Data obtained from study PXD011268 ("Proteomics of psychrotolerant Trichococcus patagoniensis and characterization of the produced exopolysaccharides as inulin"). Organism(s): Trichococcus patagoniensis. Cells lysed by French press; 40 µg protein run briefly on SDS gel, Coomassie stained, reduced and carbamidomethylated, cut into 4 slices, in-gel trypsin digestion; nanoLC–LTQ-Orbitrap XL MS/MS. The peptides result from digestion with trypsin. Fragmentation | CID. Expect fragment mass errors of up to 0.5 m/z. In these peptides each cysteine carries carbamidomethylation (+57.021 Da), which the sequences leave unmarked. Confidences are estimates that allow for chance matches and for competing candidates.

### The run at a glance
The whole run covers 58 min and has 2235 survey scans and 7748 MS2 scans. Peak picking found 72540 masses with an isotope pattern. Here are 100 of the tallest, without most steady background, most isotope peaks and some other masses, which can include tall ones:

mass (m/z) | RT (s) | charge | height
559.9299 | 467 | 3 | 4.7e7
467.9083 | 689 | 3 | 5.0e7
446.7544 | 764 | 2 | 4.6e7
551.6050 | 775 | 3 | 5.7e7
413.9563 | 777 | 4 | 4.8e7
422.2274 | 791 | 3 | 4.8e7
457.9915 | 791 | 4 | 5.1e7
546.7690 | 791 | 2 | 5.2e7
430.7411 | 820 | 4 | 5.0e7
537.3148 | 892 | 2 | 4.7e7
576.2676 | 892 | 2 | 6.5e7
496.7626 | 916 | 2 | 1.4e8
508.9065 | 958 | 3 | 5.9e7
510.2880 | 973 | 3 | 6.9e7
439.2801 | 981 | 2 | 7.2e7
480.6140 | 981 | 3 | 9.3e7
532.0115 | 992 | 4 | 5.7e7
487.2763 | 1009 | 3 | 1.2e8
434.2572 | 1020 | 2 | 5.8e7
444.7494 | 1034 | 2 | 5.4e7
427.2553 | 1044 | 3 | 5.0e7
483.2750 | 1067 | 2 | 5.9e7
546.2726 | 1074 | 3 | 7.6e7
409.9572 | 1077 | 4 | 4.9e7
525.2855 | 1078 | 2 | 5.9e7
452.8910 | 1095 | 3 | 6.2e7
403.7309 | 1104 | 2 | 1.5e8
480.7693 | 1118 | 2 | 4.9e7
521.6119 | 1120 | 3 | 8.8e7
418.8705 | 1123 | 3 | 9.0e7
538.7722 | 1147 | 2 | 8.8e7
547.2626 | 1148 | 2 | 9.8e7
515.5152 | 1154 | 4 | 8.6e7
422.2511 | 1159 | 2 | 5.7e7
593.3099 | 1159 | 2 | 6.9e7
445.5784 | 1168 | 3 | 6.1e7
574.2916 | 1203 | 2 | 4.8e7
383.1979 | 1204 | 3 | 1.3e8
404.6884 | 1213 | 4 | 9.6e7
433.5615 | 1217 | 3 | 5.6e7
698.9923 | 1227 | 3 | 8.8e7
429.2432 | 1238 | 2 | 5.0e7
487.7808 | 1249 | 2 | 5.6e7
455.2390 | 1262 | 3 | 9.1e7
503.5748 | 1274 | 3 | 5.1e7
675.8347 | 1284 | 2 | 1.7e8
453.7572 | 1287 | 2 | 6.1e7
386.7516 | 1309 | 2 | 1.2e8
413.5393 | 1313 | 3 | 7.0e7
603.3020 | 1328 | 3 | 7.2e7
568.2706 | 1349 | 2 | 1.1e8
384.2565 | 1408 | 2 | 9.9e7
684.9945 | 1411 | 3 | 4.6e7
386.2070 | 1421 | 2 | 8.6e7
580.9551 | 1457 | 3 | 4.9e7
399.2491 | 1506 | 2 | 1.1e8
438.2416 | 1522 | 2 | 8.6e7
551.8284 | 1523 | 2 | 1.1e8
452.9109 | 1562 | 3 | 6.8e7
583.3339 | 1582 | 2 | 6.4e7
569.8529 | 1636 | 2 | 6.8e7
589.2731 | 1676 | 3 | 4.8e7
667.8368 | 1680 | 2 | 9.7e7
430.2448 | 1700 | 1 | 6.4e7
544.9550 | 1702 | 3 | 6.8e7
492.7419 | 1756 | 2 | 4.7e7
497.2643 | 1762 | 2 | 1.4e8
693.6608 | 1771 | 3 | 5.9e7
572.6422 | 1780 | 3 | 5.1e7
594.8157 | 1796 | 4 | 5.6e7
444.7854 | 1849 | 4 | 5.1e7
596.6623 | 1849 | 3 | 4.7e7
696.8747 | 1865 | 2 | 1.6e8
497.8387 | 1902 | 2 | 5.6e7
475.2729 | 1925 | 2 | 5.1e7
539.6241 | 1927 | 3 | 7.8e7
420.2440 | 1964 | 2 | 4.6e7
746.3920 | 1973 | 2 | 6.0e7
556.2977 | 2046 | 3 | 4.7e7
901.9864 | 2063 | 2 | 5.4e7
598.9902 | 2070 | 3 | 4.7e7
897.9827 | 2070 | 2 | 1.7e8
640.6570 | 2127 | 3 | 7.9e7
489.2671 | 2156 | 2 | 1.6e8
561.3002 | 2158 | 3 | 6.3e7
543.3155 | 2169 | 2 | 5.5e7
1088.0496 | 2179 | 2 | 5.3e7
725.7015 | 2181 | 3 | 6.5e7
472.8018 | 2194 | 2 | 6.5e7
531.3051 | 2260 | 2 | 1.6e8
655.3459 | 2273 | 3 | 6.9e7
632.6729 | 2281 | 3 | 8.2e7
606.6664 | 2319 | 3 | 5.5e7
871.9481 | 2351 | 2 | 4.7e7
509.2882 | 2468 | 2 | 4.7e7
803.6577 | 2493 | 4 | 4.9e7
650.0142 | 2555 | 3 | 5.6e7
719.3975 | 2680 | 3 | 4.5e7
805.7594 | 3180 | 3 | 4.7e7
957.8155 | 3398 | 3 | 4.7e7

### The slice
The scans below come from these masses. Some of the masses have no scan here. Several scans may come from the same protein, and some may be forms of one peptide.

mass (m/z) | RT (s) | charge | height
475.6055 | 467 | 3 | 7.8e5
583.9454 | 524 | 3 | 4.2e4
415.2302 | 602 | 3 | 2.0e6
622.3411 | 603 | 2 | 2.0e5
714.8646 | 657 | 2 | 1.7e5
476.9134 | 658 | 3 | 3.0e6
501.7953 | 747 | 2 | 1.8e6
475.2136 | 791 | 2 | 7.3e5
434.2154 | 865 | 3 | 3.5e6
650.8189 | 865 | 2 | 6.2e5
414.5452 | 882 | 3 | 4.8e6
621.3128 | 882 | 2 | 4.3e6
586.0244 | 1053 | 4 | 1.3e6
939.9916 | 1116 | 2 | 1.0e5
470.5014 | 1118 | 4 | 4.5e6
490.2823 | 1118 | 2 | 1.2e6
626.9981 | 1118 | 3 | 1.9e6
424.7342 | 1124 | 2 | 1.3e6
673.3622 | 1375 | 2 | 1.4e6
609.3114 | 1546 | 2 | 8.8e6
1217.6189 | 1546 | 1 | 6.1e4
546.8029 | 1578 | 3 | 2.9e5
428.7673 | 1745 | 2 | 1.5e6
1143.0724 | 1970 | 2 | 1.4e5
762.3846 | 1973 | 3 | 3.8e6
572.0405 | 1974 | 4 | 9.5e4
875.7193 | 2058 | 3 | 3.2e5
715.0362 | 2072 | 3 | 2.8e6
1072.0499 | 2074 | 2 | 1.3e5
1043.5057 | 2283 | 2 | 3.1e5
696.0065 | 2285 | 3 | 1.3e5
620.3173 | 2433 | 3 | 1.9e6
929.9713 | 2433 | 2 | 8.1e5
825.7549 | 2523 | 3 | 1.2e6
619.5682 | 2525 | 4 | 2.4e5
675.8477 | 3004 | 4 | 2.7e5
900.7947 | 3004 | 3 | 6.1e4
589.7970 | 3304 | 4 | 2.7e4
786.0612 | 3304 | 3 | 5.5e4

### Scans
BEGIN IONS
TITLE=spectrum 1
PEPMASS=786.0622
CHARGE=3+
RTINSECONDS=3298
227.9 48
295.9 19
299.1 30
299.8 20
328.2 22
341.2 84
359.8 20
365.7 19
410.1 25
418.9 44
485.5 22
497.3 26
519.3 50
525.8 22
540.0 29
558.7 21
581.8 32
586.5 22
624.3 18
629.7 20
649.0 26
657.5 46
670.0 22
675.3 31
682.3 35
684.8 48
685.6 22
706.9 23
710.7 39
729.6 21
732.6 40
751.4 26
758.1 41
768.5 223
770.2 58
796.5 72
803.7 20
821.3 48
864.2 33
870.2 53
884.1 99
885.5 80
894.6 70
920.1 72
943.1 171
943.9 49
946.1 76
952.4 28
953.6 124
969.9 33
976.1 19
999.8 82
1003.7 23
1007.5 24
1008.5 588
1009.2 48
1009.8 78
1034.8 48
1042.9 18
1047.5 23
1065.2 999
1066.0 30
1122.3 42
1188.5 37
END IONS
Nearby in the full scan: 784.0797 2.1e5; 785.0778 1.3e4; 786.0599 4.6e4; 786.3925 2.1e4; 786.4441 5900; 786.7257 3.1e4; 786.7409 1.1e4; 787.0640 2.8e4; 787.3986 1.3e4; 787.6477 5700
Best hit: NIIMDETENQLSHEIAVMIR (99%)
Peak identities: y3 +MIR 418.9, y13²⁺ 770.2, y15²⁺ +ET 885.5, y16²⁺ +D 943.1, y17²⁺ +M 1008.5, y18²⁺ +I 1065.2, b2 +NI 227.9, b3 +I 341.2, b8 946.1, b10 +NQ 1188.5, b15²⁺ 884.1, b18²⁺ +AVM 1034.8, y17-NH3²⁺ or y17-H2O²⁺ 999.8

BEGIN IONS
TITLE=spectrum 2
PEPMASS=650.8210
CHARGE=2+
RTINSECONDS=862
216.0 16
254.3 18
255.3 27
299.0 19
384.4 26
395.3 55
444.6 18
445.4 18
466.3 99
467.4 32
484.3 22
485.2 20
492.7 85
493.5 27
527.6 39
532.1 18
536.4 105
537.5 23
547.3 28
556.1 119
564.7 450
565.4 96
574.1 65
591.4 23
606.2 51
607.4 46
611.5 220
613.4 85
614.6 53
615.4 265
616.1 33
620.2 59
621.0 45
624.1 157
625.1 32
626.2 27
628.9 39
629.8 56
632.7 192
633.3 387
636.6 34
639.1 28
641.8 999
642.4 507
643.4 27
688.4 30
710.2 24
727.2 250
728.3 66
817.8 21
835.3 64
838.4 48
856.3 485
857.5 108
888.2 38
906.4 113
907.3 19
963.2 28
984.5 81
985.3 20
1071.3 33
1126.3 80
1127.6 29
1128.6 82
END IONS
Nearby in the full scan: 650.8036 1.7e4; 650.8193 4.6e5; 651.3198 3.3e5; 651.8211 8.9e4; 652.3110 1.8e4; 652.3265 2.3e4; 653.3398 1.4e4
Best hit: ATGSKENFAGYR (99%)
Peak identities: y3 +GYR 395.3, y4 +A 466.3, y5 +F 613.4, y6 +N 727.2, y7 +E 856.3, y8 +K 984.5, y8²⁺ 492.7, y9²⁺ +S 536.4, y10 +G 1128.6, y10²⁺ 564.7, y11²⁺ +T 615.4, b6 574.1, b7 +N 688.4, b8 +F 835.3, b9 +A 906.4, b11 +GY 1126.3, y6-NH3 710.2, y7-H2O 838.4, b4-H2O 299.0, b6-H2O or y10-H2O²⁺ 556.1, prec-H2O²⁺ 641.8, y4 iso1 467.4, y6 iso1 728.3, b9 iso1 907.3, y8 iso1 985.3

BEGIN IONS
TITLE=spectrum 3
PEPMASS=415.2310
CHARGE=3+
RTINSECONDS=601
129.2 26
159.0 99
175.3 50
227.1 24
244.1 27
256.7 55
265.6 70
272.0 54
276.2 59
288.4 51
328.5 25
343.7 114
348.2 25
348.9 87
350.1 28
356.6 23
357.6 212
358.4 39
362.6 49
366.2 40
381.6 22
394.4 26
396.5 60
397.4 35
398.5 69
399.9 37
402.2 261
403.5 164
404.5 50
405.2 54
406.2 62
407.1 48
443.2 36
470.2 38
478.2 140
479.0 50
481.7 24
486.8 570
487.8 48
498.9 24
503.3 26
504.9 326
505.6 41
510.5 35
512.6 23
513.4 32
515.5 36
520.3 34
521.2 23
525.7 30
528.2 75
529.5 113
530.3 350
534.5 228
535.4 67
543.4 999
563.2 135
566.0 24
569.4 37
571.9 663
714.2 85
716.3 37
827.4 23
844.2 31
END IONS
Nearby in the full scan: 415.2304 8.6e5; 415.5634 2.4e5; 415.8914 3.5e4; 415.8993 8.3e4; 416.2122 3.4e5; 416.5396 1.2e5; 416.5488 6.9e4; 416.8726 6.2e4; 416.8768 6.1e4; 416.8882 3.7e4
Best hit: TGIKQGEQNIR (99%)
Peak identities: y3 +NIR 402.2, y4 +Q 530.3, y6 +GE 716.3, y7 +Q 844.2, y8²⁺ +K 486.8, y9²⁺ +I 543.4, y10²⁺ +G 571.9, b2 +TG 159.0, b3 +I 272.0, b5 +KQ 528.2, b7 +GE 714.2, b7²⁺ 357.6, a3 244.1, y10-NH3²⁺ or y10-H2O²⁺ 563.2

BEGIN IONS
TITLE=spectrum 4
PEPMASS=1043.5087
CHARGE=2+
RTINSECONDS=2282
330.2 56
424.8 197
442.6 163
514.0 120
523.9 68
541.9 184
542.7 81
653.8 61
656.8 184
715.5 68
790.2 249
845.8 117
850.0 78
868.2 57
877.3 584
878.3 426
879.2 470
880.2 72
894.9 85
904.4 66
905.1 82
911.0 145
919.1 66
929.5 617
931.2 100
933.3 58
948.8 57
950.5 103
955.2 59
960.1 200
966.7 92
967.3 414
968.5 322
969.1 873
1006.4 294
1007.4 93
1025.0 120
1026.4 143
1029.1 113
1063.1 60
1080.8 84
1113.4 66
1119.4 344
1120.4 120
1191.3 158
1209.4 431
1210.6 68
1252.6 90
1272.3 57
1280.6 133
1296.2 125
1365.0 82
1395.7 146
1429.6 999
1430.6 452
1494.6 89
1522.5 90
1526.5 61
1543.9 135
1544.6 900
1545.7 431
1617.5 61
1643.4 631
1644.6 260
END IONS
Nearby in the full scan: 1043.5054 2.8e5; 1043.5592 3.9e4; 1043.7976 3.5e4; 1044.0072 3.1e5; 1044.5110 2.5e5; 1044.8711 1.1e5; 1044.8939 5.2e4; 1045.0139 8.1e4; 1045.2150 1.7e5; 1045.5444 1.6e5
Best hit: DITIVDPNVIESPEREEM (99%)
Peak identities: y6 790.2, y7 +S 877.3, y8 +E 1006.4, y9 +I 1119.4, y12 +PNV 1429.6, y12²⁺ 715.5, y13 +D 1544.6, y14 +V 1643.4, y15²⁺ +I 879.2, y16²⁺ +T 929.5, b3 +DIT 330.2, b8 868.2, b9 +V 967.3, b11 +IE 1209.4, b14 +SPE 1522.5, b16²⁺ +RE 904.4, b17²⁺ +E 969.1, y13-H2O 1526.5, b9-NH3 950.5, a5 514.0, a14 1494.6, b9 iso1 968.5, y8 iso1 1007.4, y9 iso1 1120.4, y12 iso1 1430.6, y13 iso1 1545.7, y14 iso1 1644.6

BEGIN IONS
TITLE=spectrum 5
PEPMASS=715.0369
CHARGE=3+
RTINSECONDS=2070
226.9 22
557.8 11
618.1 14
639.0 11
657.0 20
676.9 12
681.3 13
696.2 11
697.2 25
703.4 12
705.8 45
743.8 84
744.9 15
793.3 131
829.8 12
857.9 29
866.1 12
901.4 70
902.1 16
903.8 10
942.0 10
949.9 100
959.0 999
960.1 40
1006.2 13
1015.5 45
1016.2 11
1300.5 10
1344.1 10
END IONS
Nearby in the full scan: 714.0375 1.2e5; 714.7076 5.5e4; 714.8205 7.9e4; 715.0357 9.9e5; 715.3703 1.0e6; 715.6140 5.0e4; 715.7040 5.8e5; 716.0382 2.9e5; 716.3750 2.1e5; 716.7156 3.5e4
Best hit: LLDSEVAAEAIELRNEQKD (90%)
Peak identities: y13²⁺ 743.8, y14²⁺ +V 793.3, y15²⁺ +E 857.9, y16²⁺ +S 901.4, y17²⁺ +D 959.0, y18²⁺ +L 1015.5, b2 +LL 226.9, b6 657.0, y17-H2O²⁺ 949.9

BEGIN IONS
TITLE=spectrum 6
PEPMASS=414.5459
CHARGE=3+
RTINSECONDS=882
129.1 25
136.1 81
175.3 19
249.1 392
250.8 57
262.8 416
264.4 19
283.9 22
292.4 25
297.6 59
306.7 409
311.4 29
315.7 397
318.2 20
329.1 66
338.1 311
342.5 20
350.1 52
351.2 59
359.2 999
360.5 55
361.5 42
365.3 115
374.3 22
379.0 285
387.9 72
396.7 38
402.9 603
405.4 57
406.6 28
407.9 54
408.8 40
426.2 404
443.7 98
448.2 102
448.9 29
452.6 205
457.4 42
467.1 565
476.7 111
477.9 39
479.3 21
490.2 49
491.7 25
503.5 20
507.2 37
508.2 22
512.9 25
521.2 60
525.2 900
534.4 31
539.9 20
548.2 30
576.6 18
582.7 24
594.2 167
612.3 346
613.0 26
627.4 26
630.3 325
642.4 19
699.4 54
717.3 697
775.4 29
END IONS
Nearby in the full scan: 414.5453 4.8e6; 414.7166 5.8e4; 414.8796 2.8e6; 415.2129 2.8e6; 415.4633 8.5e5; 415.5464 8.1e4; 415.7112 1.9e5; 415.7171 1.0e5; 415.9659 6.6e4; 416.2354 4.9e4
Best hit: KAEPVSYEYR (99%)
Peak identities: y2 +YR 338.1, y3 +E 467.1, y4 +Y 630.3, y4²⁺ 315.7, y5 +S 717.3, y5²⁺ 359.2, b3 +KAE 329.1, b4 +P 426.2, b5²⁺ +V 262.8, b6 +S 612.3, b6²⁺ 306.7, b7 +Y 775.4, b8²⁺ +E 452.6, y7-H2O²⁺ 448.2, b5-H2O 507.2, b7-H2O²⁺ 379.0, b8-H2O²⁺ 443.7, b5 or b9-H2O²⁺ 525.2, imm. Y 136.1

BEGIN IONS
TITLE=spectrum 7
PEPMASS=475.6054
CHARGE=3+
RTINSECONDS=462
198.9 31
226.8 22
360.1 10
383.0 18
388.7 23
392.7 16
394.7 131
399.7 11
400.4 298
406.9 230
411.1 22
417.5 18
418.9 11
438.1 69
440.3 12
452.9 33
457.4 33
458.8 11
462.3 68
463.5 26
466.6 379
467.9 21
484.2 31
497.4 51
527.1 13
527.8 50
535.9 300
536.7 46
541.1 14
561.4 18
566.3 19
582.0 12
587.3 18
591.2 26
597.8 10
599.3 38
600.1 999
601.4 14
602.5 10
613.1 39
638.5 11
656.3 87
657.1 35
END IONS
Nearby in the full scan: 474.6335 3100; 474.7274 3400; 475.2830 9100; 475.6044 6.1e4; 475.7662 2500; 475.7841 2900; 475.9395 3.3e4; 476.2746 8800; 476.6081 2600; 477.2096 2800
Best hit: LIKEEPQQQRR (99%)
Peak identities: y6²⁺ 406.9, y8²⁺ +EE 535.9, y9²⁺ +K 600.1, y9³⁺ 400.4, y10²⁺ +I 656.3, b4 484.2, b5 +E 613.1, y9-NH3³⁺ or y9-H2O³⁺ 394.7

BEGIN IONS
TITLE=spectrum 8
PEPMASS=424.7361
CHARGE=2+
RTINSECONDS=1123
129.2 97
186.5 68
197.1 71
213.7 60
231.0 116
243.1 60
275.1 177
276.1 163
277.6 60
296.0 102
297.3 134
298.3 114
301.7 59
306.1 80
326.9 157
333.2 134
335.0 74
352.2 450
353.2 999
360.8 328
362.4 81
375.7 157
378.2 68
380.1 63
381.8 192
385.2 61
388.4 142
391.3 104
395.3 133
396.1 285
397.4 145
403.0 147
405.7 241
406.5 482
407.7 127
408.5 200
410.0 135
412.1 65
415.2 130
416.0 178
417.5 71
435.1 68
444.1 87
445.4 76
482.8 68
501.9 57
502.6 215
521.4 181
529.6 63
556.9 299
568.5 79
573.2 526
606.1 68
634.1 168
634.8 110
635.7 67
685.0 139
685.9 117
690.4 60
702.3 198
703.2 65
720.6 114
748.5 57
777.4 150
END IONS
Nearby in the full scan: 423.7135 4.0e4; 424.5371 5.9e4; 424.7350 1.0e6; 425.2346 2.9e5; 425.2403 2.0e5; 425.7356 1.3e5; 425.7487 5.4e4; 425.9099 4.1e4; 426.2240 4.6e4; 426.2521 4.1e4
Best hit: AGFANLQK (99%)
Peak identities: y2 +QK 275.1, y3 +L 388.4, y5 +AN 573.2, y6²⁺ +F 360.8, y7 +G 777.4, b3 +AGF 276.1, b7 702.3, b5-NH3 444.1, prec-H2O²⁺ 416.0, b7 iso1 703.2

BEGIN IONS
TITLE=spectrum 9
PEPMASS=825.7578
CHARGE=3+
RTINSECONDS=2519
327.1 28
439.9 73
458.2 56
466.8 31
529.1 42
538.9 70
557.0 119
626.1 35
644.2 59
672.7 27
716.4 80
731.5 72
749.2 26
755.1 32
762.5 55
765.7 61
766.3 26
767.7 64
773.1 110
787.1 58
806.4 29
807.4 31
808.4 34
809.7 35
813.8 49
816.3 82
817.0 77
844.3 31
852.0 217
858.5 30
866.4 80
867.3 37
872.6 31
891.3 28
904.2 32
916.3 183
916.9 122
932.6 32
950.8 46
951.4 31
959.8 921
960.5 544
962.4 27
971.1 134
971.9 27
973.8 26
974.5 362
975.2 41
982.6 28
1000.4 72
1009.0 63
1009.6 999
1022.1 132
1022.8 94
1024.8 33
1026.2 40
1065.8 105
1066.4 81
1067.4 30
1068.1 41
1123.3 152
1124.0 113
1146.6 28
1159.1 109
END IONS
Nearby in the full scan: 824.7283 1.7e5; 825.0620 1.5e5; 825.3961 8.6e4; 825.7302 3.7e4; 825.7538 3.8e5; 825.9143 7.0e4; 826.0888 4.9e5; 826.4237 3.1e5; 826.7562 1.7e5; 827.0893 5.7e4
Best hit: SAADLVSEATVSVVTLPNDDMKGR (99%)
Peak identities: y10 1146.6, y16²⁺ 852.0, y17²⁺ +E 916.3, y18²⁺ +S 959.8, y19²⁺ +V 1009.6, y20²⁺ +L 1065.8, y21²⁺ +D 1124.0, y22²⁺ +A 1159.1, b5 458.2, b7 +VS 644.2, b9 +EA 844.3, b4-H2O 327.1, y15²⁺ or a9 816.3

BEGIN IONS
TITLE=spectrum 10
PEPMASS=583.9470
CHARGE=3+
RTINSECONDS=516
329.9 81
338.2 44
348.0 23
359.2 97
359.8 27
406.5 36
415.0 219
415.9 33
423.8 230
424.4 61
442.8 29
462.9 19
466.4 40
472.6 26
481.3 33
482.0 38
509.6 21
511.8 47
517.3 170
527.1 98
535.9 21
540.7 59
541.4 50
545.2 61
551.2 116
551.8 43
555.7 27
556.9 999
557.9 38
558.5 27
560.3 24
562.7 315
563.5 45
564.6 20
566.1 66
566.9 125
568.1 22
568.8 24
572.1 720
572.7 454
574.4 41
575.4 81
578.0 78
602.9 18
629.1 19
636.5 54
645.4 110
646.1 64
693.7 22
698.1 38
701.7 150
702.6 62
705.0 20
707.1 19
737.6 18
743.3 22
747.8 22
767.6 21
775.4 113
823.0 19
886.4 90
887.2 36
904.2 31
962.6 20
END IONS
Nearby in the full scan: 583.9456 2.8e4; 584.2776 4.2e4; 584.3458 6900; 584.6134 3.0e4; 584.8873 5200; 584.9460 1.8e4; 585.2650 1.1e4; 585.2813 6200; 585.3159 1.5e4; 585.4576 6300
Best hit: EAM[Oxidation]LEAKDENHKYR (99%)
Peak identities: y2 +YR 338.2, y3 +K 466.4, y5²⁺ +NH 359.2, y6²⁺ +E 423.8, y7²⁺ +D 481.3, y8²⁺ +K 545.2, y10²⁺ +EA 645.4, y11²⁺ +L 701.7, y12²⁺ +M[Oxidation] 775.4, b3 +EAM[Oxidation] 348.0, b10²⁺ 574.4, b8-H2O 886.4, b9²⁺ or y12³⁺ 517.3, b5-H2O or y9-H2O²⁺ 572.1

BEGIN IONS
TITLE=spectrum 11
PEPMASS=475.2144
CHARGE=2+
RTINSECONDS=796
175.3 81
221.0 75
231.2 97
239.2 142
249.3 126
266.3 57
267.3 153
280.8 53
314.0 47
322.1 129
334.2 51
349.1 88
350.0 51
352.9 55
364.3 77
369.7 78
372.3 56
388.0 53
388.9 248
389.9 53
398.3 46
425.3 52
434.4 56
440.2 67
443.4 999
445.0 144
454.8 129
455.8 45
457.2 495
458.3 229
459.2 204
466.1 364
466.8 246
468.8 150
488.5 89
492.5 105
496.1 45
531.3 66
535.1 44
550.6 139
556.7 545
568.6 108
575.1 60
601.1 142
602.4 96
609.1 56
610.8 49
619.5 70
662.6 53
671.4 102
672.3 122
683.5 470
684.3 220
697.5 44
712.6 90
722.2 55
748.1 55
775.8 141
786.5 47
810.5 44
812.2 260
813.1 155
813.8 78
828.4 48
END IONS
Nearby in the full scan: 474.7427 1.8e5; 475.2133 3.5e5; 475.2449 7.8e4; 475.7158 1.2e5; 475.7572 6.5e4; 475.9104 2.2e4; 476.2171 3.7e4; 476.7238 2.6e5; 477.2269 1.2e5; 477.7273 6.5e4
Best hit: HEDVM[Oxidation]FR (99%)
Peak identities: y1 +R 175.3, y2 +F 322.1, y4 +VM[Oxidation] 568.6, y5 +D 683.5, b2 +HE 267.3, b2-H2O 249.3, b3-H2O 364.3, a2 239.2, prec-H2O²⁺ 466.1, y5 iso1 684.3

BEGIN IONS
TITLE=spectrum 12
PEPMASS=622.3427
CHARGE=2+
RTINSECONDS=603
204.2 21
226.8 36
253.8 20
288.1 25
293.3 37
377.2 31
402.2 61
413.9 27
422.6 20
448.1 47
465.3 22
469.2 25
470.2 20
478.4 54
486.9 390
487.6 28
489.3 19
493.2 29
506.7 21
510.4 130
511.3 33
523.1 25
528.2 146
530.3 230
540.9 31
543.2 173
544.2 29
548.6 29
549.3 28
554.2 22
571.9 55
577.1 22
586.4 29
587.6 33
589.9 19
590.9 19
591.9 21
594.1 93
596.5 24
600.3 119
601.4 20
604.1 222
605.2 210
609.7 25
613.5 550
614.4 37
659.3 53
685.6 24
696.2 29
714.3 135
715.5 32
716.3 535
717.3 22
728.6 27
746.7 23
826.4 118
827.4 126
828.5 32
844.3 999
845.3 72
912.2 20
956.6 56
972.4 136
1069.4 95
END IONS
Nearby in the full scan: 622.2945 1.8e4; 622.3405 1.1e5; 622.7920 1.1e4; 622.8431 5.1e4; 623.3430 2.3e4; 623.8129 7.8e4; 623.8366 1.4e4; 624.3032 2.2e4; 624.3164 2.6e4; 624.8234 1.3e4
The same neutral mass as scan 3, at another charge and at about the same time. Recurring here: that scan's b5, b7, y3, y4, y6, y7, y8²⁺ and y9²⁺.
Best hit: TGIKQGEQNIR (99%)
Peak identities: y2 +IR 288.1, y3 +N 402.2, y4 +Q 530.3, y5 +E 659.3, y6 +G 716.3, y7 +Q 844.3, y8 +K 972.4, y8²⁺ 486.9, y9²⁺ +I 543.2, b5 528.2, b7 +GE 714.3, b9 +QN 956.6, b10 +I 1069.4, y7-H2O 826.4, y7-NH3 827.4, b5-H2O 510.4, b7-H2O 696.2, prec-H2O²⁺ 613.5, y6 iso1 717.3, y7-NH3 iso1 828.5, y7 iso1 845.3

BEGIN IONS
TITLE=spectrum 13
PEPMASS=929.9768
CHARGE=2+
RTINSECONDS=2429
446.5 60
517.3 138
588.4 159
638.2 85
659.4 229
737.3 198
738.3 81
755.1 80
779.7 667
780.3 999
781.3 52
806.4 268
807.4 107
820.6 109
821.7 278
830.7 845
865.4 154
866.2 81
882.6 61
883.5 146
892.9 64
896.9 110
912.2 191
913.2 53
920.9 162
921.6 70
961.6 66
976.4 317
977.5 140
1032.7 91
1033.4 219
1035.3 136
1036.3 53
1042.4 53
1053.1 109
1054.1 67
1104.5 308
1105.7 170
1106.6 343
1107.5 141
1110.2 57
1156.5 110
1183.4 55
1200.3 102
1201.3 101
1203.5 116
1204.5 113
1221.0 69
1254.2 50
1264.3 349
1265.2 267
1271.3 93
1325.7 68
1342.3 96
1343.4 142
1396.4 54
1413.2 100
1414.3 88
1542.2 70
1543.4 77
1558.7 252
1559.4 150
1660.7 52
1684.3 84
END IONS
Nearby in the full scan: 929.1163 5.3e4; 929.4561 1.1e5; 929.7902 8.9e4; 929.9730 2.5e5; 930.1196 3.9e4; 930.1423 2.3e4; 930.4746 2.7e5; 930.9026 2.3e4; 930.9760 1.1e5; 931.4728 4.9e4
Best hit: AQTPEEVQGLFAAAEAAR (99%)
Peak identities: y5 517.3, y6 +A 588.4, y7 +A 659.4, y8 +F 806.4, y10 +GL 976.4, y11 +Q 1104.5, y12 +V 1203.5, y15 +PEE 1558.7, y15²⁺ 780.3, y16²⁺ +T 830.7, b7 755.1, b8 +Q 883.5, b6-H2O 638.2, b7-H2O 737.3, b8-H2O 865.4, b11-NH3 1183.4, b13-NH3 1325.7, prec-H2O²⁺ 920.9, y8 iso1 807.4, b8-H2O iso1 866.2, y10 iso1 977.5, y11 iso1 1105.7

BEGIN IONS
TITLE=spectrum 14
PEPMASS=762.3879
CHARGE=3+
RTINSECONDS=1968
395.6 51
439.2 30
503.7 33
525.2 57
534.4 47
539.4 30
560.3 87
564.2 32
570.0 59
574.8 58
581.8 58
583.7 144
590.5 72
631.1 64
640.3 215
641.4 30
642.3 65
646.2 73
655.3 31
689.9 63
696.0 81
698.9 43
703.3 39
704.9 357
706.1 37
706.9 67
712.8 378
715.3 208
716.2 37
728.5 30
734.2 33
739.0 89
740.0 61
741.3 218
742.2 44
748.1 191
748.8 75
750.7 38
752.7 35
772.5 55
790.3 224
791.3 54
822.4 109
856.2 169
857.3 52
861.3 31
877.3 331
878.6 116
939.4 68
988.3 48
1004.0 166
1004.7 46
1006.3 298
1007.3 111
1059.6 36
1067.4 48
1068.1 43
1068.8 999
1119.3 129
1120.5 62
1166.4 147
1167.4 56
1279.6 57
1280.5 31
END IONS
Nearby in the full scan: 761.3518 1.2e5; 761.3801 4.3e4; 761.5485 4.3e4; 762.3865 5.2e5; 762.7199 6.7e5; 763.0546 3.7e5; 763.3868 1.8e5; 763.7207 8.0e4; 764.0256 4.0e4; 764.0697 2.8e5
Relative to scan 4, the neutral mass is about 199.14 Da heavier. Shared peaks include that scan's y6, y7, y8, y9 and y12²⁺. Moved by the same mass, divided by the ion's charge: that scan's b8 to 1067.4 (b10 here), b9 to 1166.4 (b11 here), b16²⁺ to 1004.0 (b18²⁺ here), b17²⁺ to 1068.8 (b19²⁺ here).
Best hit: AKDITIVDPNVIESPEREEM (99%)
Peak identities: y4 564.2, y6 +PE 790.3, y7 +S 877.3, y8 +E 1006.3, y9 +I 1119.3, y9²⁺ 560.3, y12²⁺ +PNV 715.3, y14²⁺ +VD 822.4, y15²⁺ +I 878.6, b6 642.3, b7 +V 741.3, b8 +D 856.2, b10 +PN 1067.4, b10²⁺ 534.4, b11 +V 1166.4, b11²⁺ 583.7, b12 +I 1279.6, b12²⁺ 640.3, b13²⁺ +E 704.9, b14²⁺ +S 748.1, b16²⁺ +PE 861.3, b17²⁺ +R 939.4, b18²⁺ +E 1004.0, b19²⁺ +E 1068.8, b19³⁺ 712.8, y8-H2O 988.3, b7 iso1 742.2, y6 iso1 791.3, b8 iso1 857.3, y8 iso1 1007.3, y9 iso1 1120.5, b11 iso1 1167.4, b12 iso1 1280.5

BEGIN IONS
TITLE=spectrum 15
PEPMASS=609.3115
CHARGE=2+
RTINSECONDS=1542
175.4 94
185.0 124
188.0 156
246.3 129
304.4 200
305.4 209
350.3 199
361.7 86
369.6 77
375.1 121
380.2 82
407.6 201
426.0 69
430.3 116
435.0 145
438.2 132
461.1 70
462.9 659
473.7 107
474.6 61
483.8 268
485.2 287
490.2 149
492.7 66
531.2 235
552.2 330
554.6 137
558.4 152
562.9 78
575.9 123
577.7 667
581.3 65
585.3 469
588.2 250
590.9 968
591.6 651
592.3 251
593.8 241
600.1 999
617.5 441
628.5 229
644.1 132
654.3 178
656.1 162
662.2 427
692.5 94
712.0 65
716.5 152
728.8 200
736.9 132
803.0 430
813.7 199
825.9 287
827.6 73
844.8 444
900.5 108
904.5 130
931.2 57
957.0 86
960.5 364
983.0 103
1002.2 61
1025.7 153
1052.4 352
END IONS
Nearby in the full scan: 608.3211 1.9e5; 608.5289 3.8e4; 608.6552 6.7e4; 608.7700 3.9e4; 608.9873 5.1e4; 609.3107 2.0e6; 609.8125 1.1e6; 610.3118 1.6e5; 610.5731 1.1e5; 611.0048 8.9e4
Best hit: NTASQILEDAR (99%)
Peak identities: y2 +AR 246.3, y4 +ED 490.2, y6 +IL 716.5, y7 +Q 844.8, y10²⁺ +TAS 552.2, y7-NH3 827.6, y9-H2O²⁺ 492.7, b5-NH3 485.2, a2 188.0, prec-H2O²⁺ 600.1

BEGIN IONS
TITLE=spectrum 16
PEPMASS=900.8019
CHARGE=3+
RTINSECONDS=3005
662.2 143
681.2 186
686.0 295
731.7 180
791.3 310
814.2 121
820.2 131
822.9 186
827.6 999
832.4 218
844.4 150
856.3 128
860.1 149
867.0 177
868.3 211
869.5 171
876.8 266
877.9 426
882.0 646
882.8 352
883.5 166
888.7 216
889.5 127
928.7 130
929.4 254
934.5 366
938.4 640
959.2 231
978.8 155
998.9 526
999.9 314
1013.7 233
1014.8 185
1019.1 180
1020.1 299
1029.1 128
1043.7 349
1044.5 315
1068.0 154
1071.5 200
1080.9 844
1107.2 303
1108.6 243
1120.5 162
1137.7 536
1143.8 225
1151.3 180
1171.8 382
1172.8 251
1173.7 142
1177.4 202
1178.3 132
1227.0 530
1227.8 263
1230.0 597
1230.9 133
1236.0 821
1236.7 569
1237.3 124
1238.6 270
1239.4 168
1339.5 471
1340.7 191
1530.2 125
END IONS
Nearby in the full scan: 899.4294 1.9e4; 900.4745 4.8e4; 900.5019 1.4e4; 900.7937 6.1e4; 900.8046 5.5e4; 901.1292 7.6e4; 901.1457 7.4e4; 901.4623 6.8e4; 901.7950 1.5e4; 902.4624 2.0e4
Best hit: TKEEADAVFEKITSNVFEISDVTK (99%)
Peak identities: y6 662.2, y7 +E 791.3, y8 +F 938.4, y10 +NV 1151.3, y11 +S 1238.6, y12 +T 1339.5, y16²⁺ 929.4, y17²⁺ +V 978.8, y19²⁺ +DA 1071.5, y20²⁺ +A 1107.2, y21²⁺ +E 1171.8, y22²⁺ +E 1236.0, b8 844.4, b10 +FE 1120.5, b12²⁺ +KI 681.2, b13²⁺ +T 731.7, b15²⁺ +SN 832.4, b16²⁺ +V 882.0, b18²⁺ +FE 1020.1, b21²⁺ +ISD 1177.4, b22²⁺ +V 1227.0, y11 iso1 1239.4

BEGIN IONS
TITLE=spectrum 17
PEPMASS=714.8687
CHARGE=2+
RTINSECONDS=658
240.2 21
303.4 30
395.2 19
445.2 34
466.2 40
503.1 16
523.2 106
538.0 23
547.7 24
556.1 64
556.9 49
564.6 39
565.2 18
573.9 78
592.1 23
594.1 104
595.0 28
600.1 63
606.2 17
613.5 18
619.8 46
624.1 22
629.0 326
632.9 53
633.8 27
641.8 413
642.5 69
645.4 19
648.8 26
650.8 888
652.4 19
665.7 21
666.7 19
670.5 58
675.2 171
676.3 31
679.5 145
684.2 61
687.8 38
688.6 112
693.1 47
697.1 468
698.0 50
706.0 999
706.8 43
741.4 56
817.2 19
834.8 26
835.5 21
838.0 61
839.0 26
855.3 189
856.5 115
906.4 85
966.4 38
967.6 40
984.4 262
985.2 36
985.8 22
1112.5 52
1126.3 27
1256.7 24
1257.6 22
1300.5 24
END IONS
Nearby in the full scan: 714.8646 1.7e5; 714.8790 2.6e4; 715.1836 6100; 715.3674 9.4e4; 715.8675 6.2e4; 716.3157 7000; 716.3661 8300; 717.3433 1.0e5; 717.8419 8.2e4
Relative to scan 2, the neutral mass is about 128.10 Da heavier. The peaks in common include that scan's b7, b8, b9 and b11. Moved by the same mass: that scan's y3 to 523.2 (y4 here), y4 to 594.1 (y5 here), y5 to 741.4 (y6 here), y6 to 855.3 (y7 here), y7 to 984.4 (y8 here).
Best hit: ATGSKENFAGYRK (99%)
Peak identities: y3 +YRK 466.2, y4 +G 523.2, y5 +A 594.1, y6 +F 741.4, y7 +N 855.3, y8 +E 984.4, y9 +K 1112.5, y9²⁺ 556.9, y11 +GS 1256.7, y11²⁺ 629.0, y12²⁺ +T 679.5, b5 445.2, b7 +EN 688.6, b8 +F 835.5, b9 +A 906.4, b11 +GY 1126.3, b12²⁺ +R 641.8, y8-H2O 966.4, b6-H2O 556.1, b8-H2O 817.2, prec-H2O²⁺ 706.0, y5 iso1 595.0, y7 iso1 856.5, y11 iso1 1257.6

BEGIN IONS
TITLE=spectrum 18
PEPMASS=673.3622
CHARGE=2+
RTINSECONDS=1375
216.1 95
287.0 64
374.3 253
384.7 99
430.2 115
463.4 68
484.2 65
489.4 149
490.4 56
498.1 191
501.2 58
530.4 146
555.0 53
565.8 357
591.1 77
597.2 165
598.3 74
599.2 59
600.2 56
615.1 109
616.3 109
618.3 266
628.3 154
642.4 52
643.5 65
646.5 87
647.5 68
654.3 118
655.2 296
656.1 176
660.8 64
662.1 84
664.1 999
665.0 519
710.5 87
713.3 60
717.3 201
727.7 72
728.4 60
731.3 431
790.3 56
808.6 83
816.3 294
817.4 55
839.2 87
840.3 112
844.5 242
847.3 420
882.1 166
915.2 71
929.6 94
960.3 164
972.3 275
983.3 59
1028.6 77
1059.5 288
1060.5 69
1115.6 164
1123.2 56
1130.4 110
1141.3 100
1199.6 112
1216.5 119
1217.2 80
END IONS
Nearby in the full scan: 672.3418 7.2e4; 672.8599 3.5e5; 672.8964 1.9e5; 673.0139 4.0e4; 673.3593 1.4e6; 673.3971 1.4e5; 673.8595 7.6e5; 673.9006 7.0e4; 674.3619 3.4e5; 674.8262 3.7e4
Against scan 15, the neutral mass is about 128.10 Da heavier. Shifted by that mass, divided by the ion's charge: scan 15's y2 to 374.3 (y3 here), y4 to 618.3 (y5 here), y6 to 844.5 (y7 here), y10²⁺ to 616.3 (y11²⁺ here).
Best hit: NTASQILEDARK (99%)
Peak identities: y3 +ARK 374.3, y4 +D 489.4, y5 +E 618.3, y6 +L 731.3, y7 +I 844.5, y9 +SQ 1059.5, y9²⁺ 530.4, y10 +A 1130.4, y10²⁺ 565.8, y11²⁺ +T 616.3, b2 +NT 216.1, b3 +A 287.0, b11 1199.6, y6-H2O 713.3, b5-H2O 484.2, b6-H2O 597.2, b7-H2O 710.5, b8-NH3 840.3, b9 or y8 972.3, prec-H2O²⁺ 664.1, y4 iso1 490.4, y9 iso1 1060.5

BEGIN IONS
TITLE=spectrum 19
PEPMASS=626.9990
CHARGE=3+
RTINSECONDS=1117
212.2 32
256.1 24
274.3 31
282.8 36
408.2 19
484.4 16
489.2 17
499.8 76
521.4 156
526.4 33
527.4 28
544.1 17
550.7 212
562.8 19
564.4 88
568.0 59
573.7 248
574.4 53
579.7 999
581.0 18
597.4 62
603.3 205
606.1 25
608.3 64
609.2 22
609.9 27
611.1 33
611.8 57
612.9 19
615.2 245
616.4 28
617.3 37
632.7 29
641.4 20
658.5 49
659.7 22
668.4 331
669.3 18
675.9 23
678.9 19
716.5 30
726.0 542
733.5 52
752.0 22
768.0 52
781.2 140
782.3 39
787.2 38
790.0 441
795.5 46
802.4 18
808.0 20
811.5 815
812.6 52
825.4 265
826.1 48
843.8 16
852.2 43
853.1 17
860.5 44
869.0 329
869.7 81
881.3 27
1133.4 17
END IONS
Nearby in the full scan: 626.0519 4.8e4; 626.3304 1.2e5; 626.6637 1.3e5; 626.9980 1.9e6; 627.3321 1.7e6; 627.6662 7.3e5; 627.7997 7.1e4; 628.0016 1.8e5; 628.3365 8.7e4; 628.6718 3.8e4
Best hit: AASAQDAHEAIRPSSVLR (99%)
Peak identities: y6 658.5, y9²⁺ +AIR 499.8, y10²⁺ +E 564.4, y12²⁺ +AH 668.4, y13²⁺ +D 726.0, y14²⁺ +Q 790.0, y15²⁺ +A 825.4, y15³⁺ 550.7, y16²⁺ +S 869.0, y16³⁺ 579.7, b7 615.2, b9 +HE 881.3, y14-H2O²⁺ 781.2, y16-H2O³⁺ 573.7, b3-H2O 212.2, y14-H2O³⁺ or y14-NH3³⁺ 521.4, y17³⁺ or b12-NH3²⁺ 603.3, y6 iso1 659.7

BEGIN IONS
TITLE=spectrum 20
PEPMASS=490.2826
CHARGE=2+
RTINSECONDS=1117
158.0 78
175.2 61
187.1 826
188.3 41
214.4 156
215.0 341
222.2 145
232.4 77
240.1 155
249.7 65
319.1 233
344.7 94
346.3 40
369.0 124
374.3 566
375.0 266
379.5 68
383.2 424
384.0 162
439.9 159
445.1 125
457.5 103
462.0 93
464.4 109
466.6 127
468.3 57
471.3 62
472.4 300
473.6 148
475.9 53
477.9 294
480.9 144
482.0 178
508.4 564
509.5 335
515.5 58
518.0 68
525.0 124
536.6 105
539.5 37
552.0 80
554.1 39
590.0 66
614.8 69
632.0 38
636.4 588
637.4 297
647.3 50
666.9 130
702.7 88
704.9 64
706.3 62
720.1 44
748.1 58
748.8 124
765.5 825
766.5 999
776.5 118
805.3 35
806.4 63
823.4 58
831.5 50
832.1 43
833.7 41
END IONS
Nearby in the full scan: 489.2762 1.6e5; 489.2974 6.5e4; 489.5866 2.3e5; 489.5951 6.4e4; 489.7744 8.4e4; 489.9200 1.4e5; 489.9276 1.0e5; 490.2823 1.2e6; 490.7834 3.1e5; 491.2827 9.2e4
Best hit: TIEKYLGR (98%)
Peak identities: y1 +R 175.2, y4 +YLG 508.4, y5 +K 636.4, y6 +E 765.5, y6²⁺ 383.2, y7²⁺ +I 439.9, b2 +TI 215.0, b4 +EK 472.4, b7 +YLG 805.3, y1-NH3 158.0, a2 187.1, y5 iso1 637.4

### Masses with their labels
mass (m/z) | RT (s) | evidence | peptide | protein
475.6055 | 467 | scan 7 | LIKEEPQQQRR | mutS2
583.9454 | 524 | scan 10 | EAM[Oxidation]LEAKDENHKYR | rny
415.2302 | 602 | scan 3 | TGIKQGEQNIR | mutS2
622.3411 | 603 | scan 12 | TGIKQGEQNIR | mutS2
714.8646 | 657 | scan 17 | ATGSKENFAGYRK | topA
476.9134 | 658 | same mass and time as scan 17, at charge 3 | ATGSKENFAGYRK | topA
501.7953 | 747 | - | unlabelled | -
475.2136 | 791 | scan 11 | HEDVM[Oxidation]FR | topA
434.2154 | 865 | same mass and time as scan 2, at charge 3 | ATGSKENFAGYR | topA
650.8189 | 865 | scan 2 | ATGSKENFAGYR | topA
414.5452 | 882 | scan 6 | KAEPVSYEYR | Peptidoglycan/xylan/chitin deacetylase (PgdA/CDA1 family) (A0A2T5IL22)
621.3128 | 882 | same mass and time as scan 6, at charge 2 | KAEPVSYEYR | Peptidoglycan/xylan/chitin deacetylase (PgdA/CDA1 family) (A0A2T5IL22)
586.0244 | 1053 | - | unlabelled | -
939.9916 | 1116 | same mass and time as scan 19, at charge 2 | AASAQDAHEAIRPSSVLR | topA
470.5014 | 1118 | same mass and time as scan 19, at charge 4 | AASAQDAHEAIRPSSVLR | topA
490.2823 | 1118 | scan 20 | TIEKYLGR | topA
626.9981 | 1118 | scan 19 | AASAQDAHEAIRPSSVLR | topA
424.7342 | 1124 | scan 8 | AGFANLQK | fhs
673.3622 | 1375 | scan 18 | NTASQILEDARK | rny
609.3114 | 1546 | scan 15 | NTASQILEDAR | rny
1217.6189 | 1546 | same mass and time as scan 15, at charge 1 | NTASQILEDAR | rny
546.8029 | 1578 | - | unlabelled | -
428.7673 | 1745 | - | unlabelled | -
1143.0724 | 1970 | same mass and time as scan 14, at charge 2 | AKDITIVDPNVIESPEREEM | Peptidoglycan/xylan/chitin deacetylase (PgdA/CDA1 family) (A0A2T5IL22)
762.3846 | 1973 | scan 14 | AKDITIVDPNVIESPEREEM | Peptidoglycan/xylan/chitin deacetylase (PgdA/CDA1 family) (A0A2T5IL22)
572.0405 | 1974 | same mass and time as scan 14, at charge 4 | AKDITIVDPNVIESPEREEM | Peptidoglycan/xylan/chitin deacetylase (PgdA/CDA1 family) (A0A2T5IL22)
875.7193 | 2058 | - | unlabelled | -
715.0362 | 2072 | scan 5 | LLDSEVAAEAIELRNEQKD | murE
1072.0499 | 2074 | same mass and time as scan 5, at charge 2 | LLDSEVAAEAIELRNEQKD | murE
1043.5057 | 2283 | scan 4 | DITIVDPNVIESPEREEM | Peptidoglycan/xylan/chitin deacetylase (PgdA/CDA1 family) (A0A2T5IL22)
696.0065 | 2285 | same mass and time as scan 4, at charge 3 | DITIVDPNVIESPEREEM | Peptidoglycan/xylan/chitin deacetylase (PgdA/CDA1 family) (A0A2T5IL22)
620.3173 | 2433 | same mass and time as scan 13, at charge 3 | AQTPEEVQGLFAAAEAAR | PTS system D-fructose-specific IIA component (F1P-forming) (Frc family) /PTS system D-fructose-specific IIB component (F1P-forming) (Frc family) /PTS system D-fructose-specific IIC component (F1P-f... (A0A2T5I8B6)
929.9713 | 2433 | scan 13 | AQTPEEVQGLFAAAEAAR | PTS system D-fructose-specific IIA component (F1P-forming) (Frc family) /PTS system D-fructose-specific IIB component (F1P-forming) (Frc family) /PTS system D-fructose-specific IIC component (F1P-f... (A0A2T5I8B6)
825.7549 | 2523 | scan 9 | SAADLVSEATVSVVTLPNDDMKGR | rny
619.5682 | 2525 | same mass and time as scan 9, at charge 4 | SAADLVSEATVSVVTLPNDDMKGR | rny
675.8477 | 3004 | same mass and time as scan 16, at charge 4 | TKEEADAVFEKITSNVFEISDVTK | topA
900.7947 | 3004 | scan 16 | TKEEADAVFEKITSNVFEISDVTK | topA
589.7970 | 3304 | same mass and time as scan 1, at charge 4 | NIIMDETENQLSHEIAVMIR | rny
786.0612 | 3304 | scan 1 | NIIMDETENQLSHEIAVMIR | rny

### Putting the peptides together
- Scans 1, 9, 10, 15 and 18: 5 peptides of Ribonuclease Y (rny, A0A2T5ILG4). These scans cover residues 37-48, 56-69, 156-175 and 200-223 of its 519 residues.
- Scans 2, 11, 16, 17, 19 and 20: 6 peptides of DNA topoisomerase 1 (topA, A0A2T5IKX9). These scans cover residues 17-24, 221-244, 338-355 and 398-417 of its 689 residues.
- Scans 3, 7 and 12: 2 peptides of Endonuclease MutS2 (mutS2, A0A2T5IKL5). These scans cover residues 159-169 and 686-696 of its 791 residues.
- Scans 4, 6 and 14: 3 peptides of Peptidoglycan/xylan/chitin deacetylase (PgdA/CDA1 family) (C8U37_10888, A0A2T5IL22). These scans cover residues 236-245 and 440-459 of its 459 residues.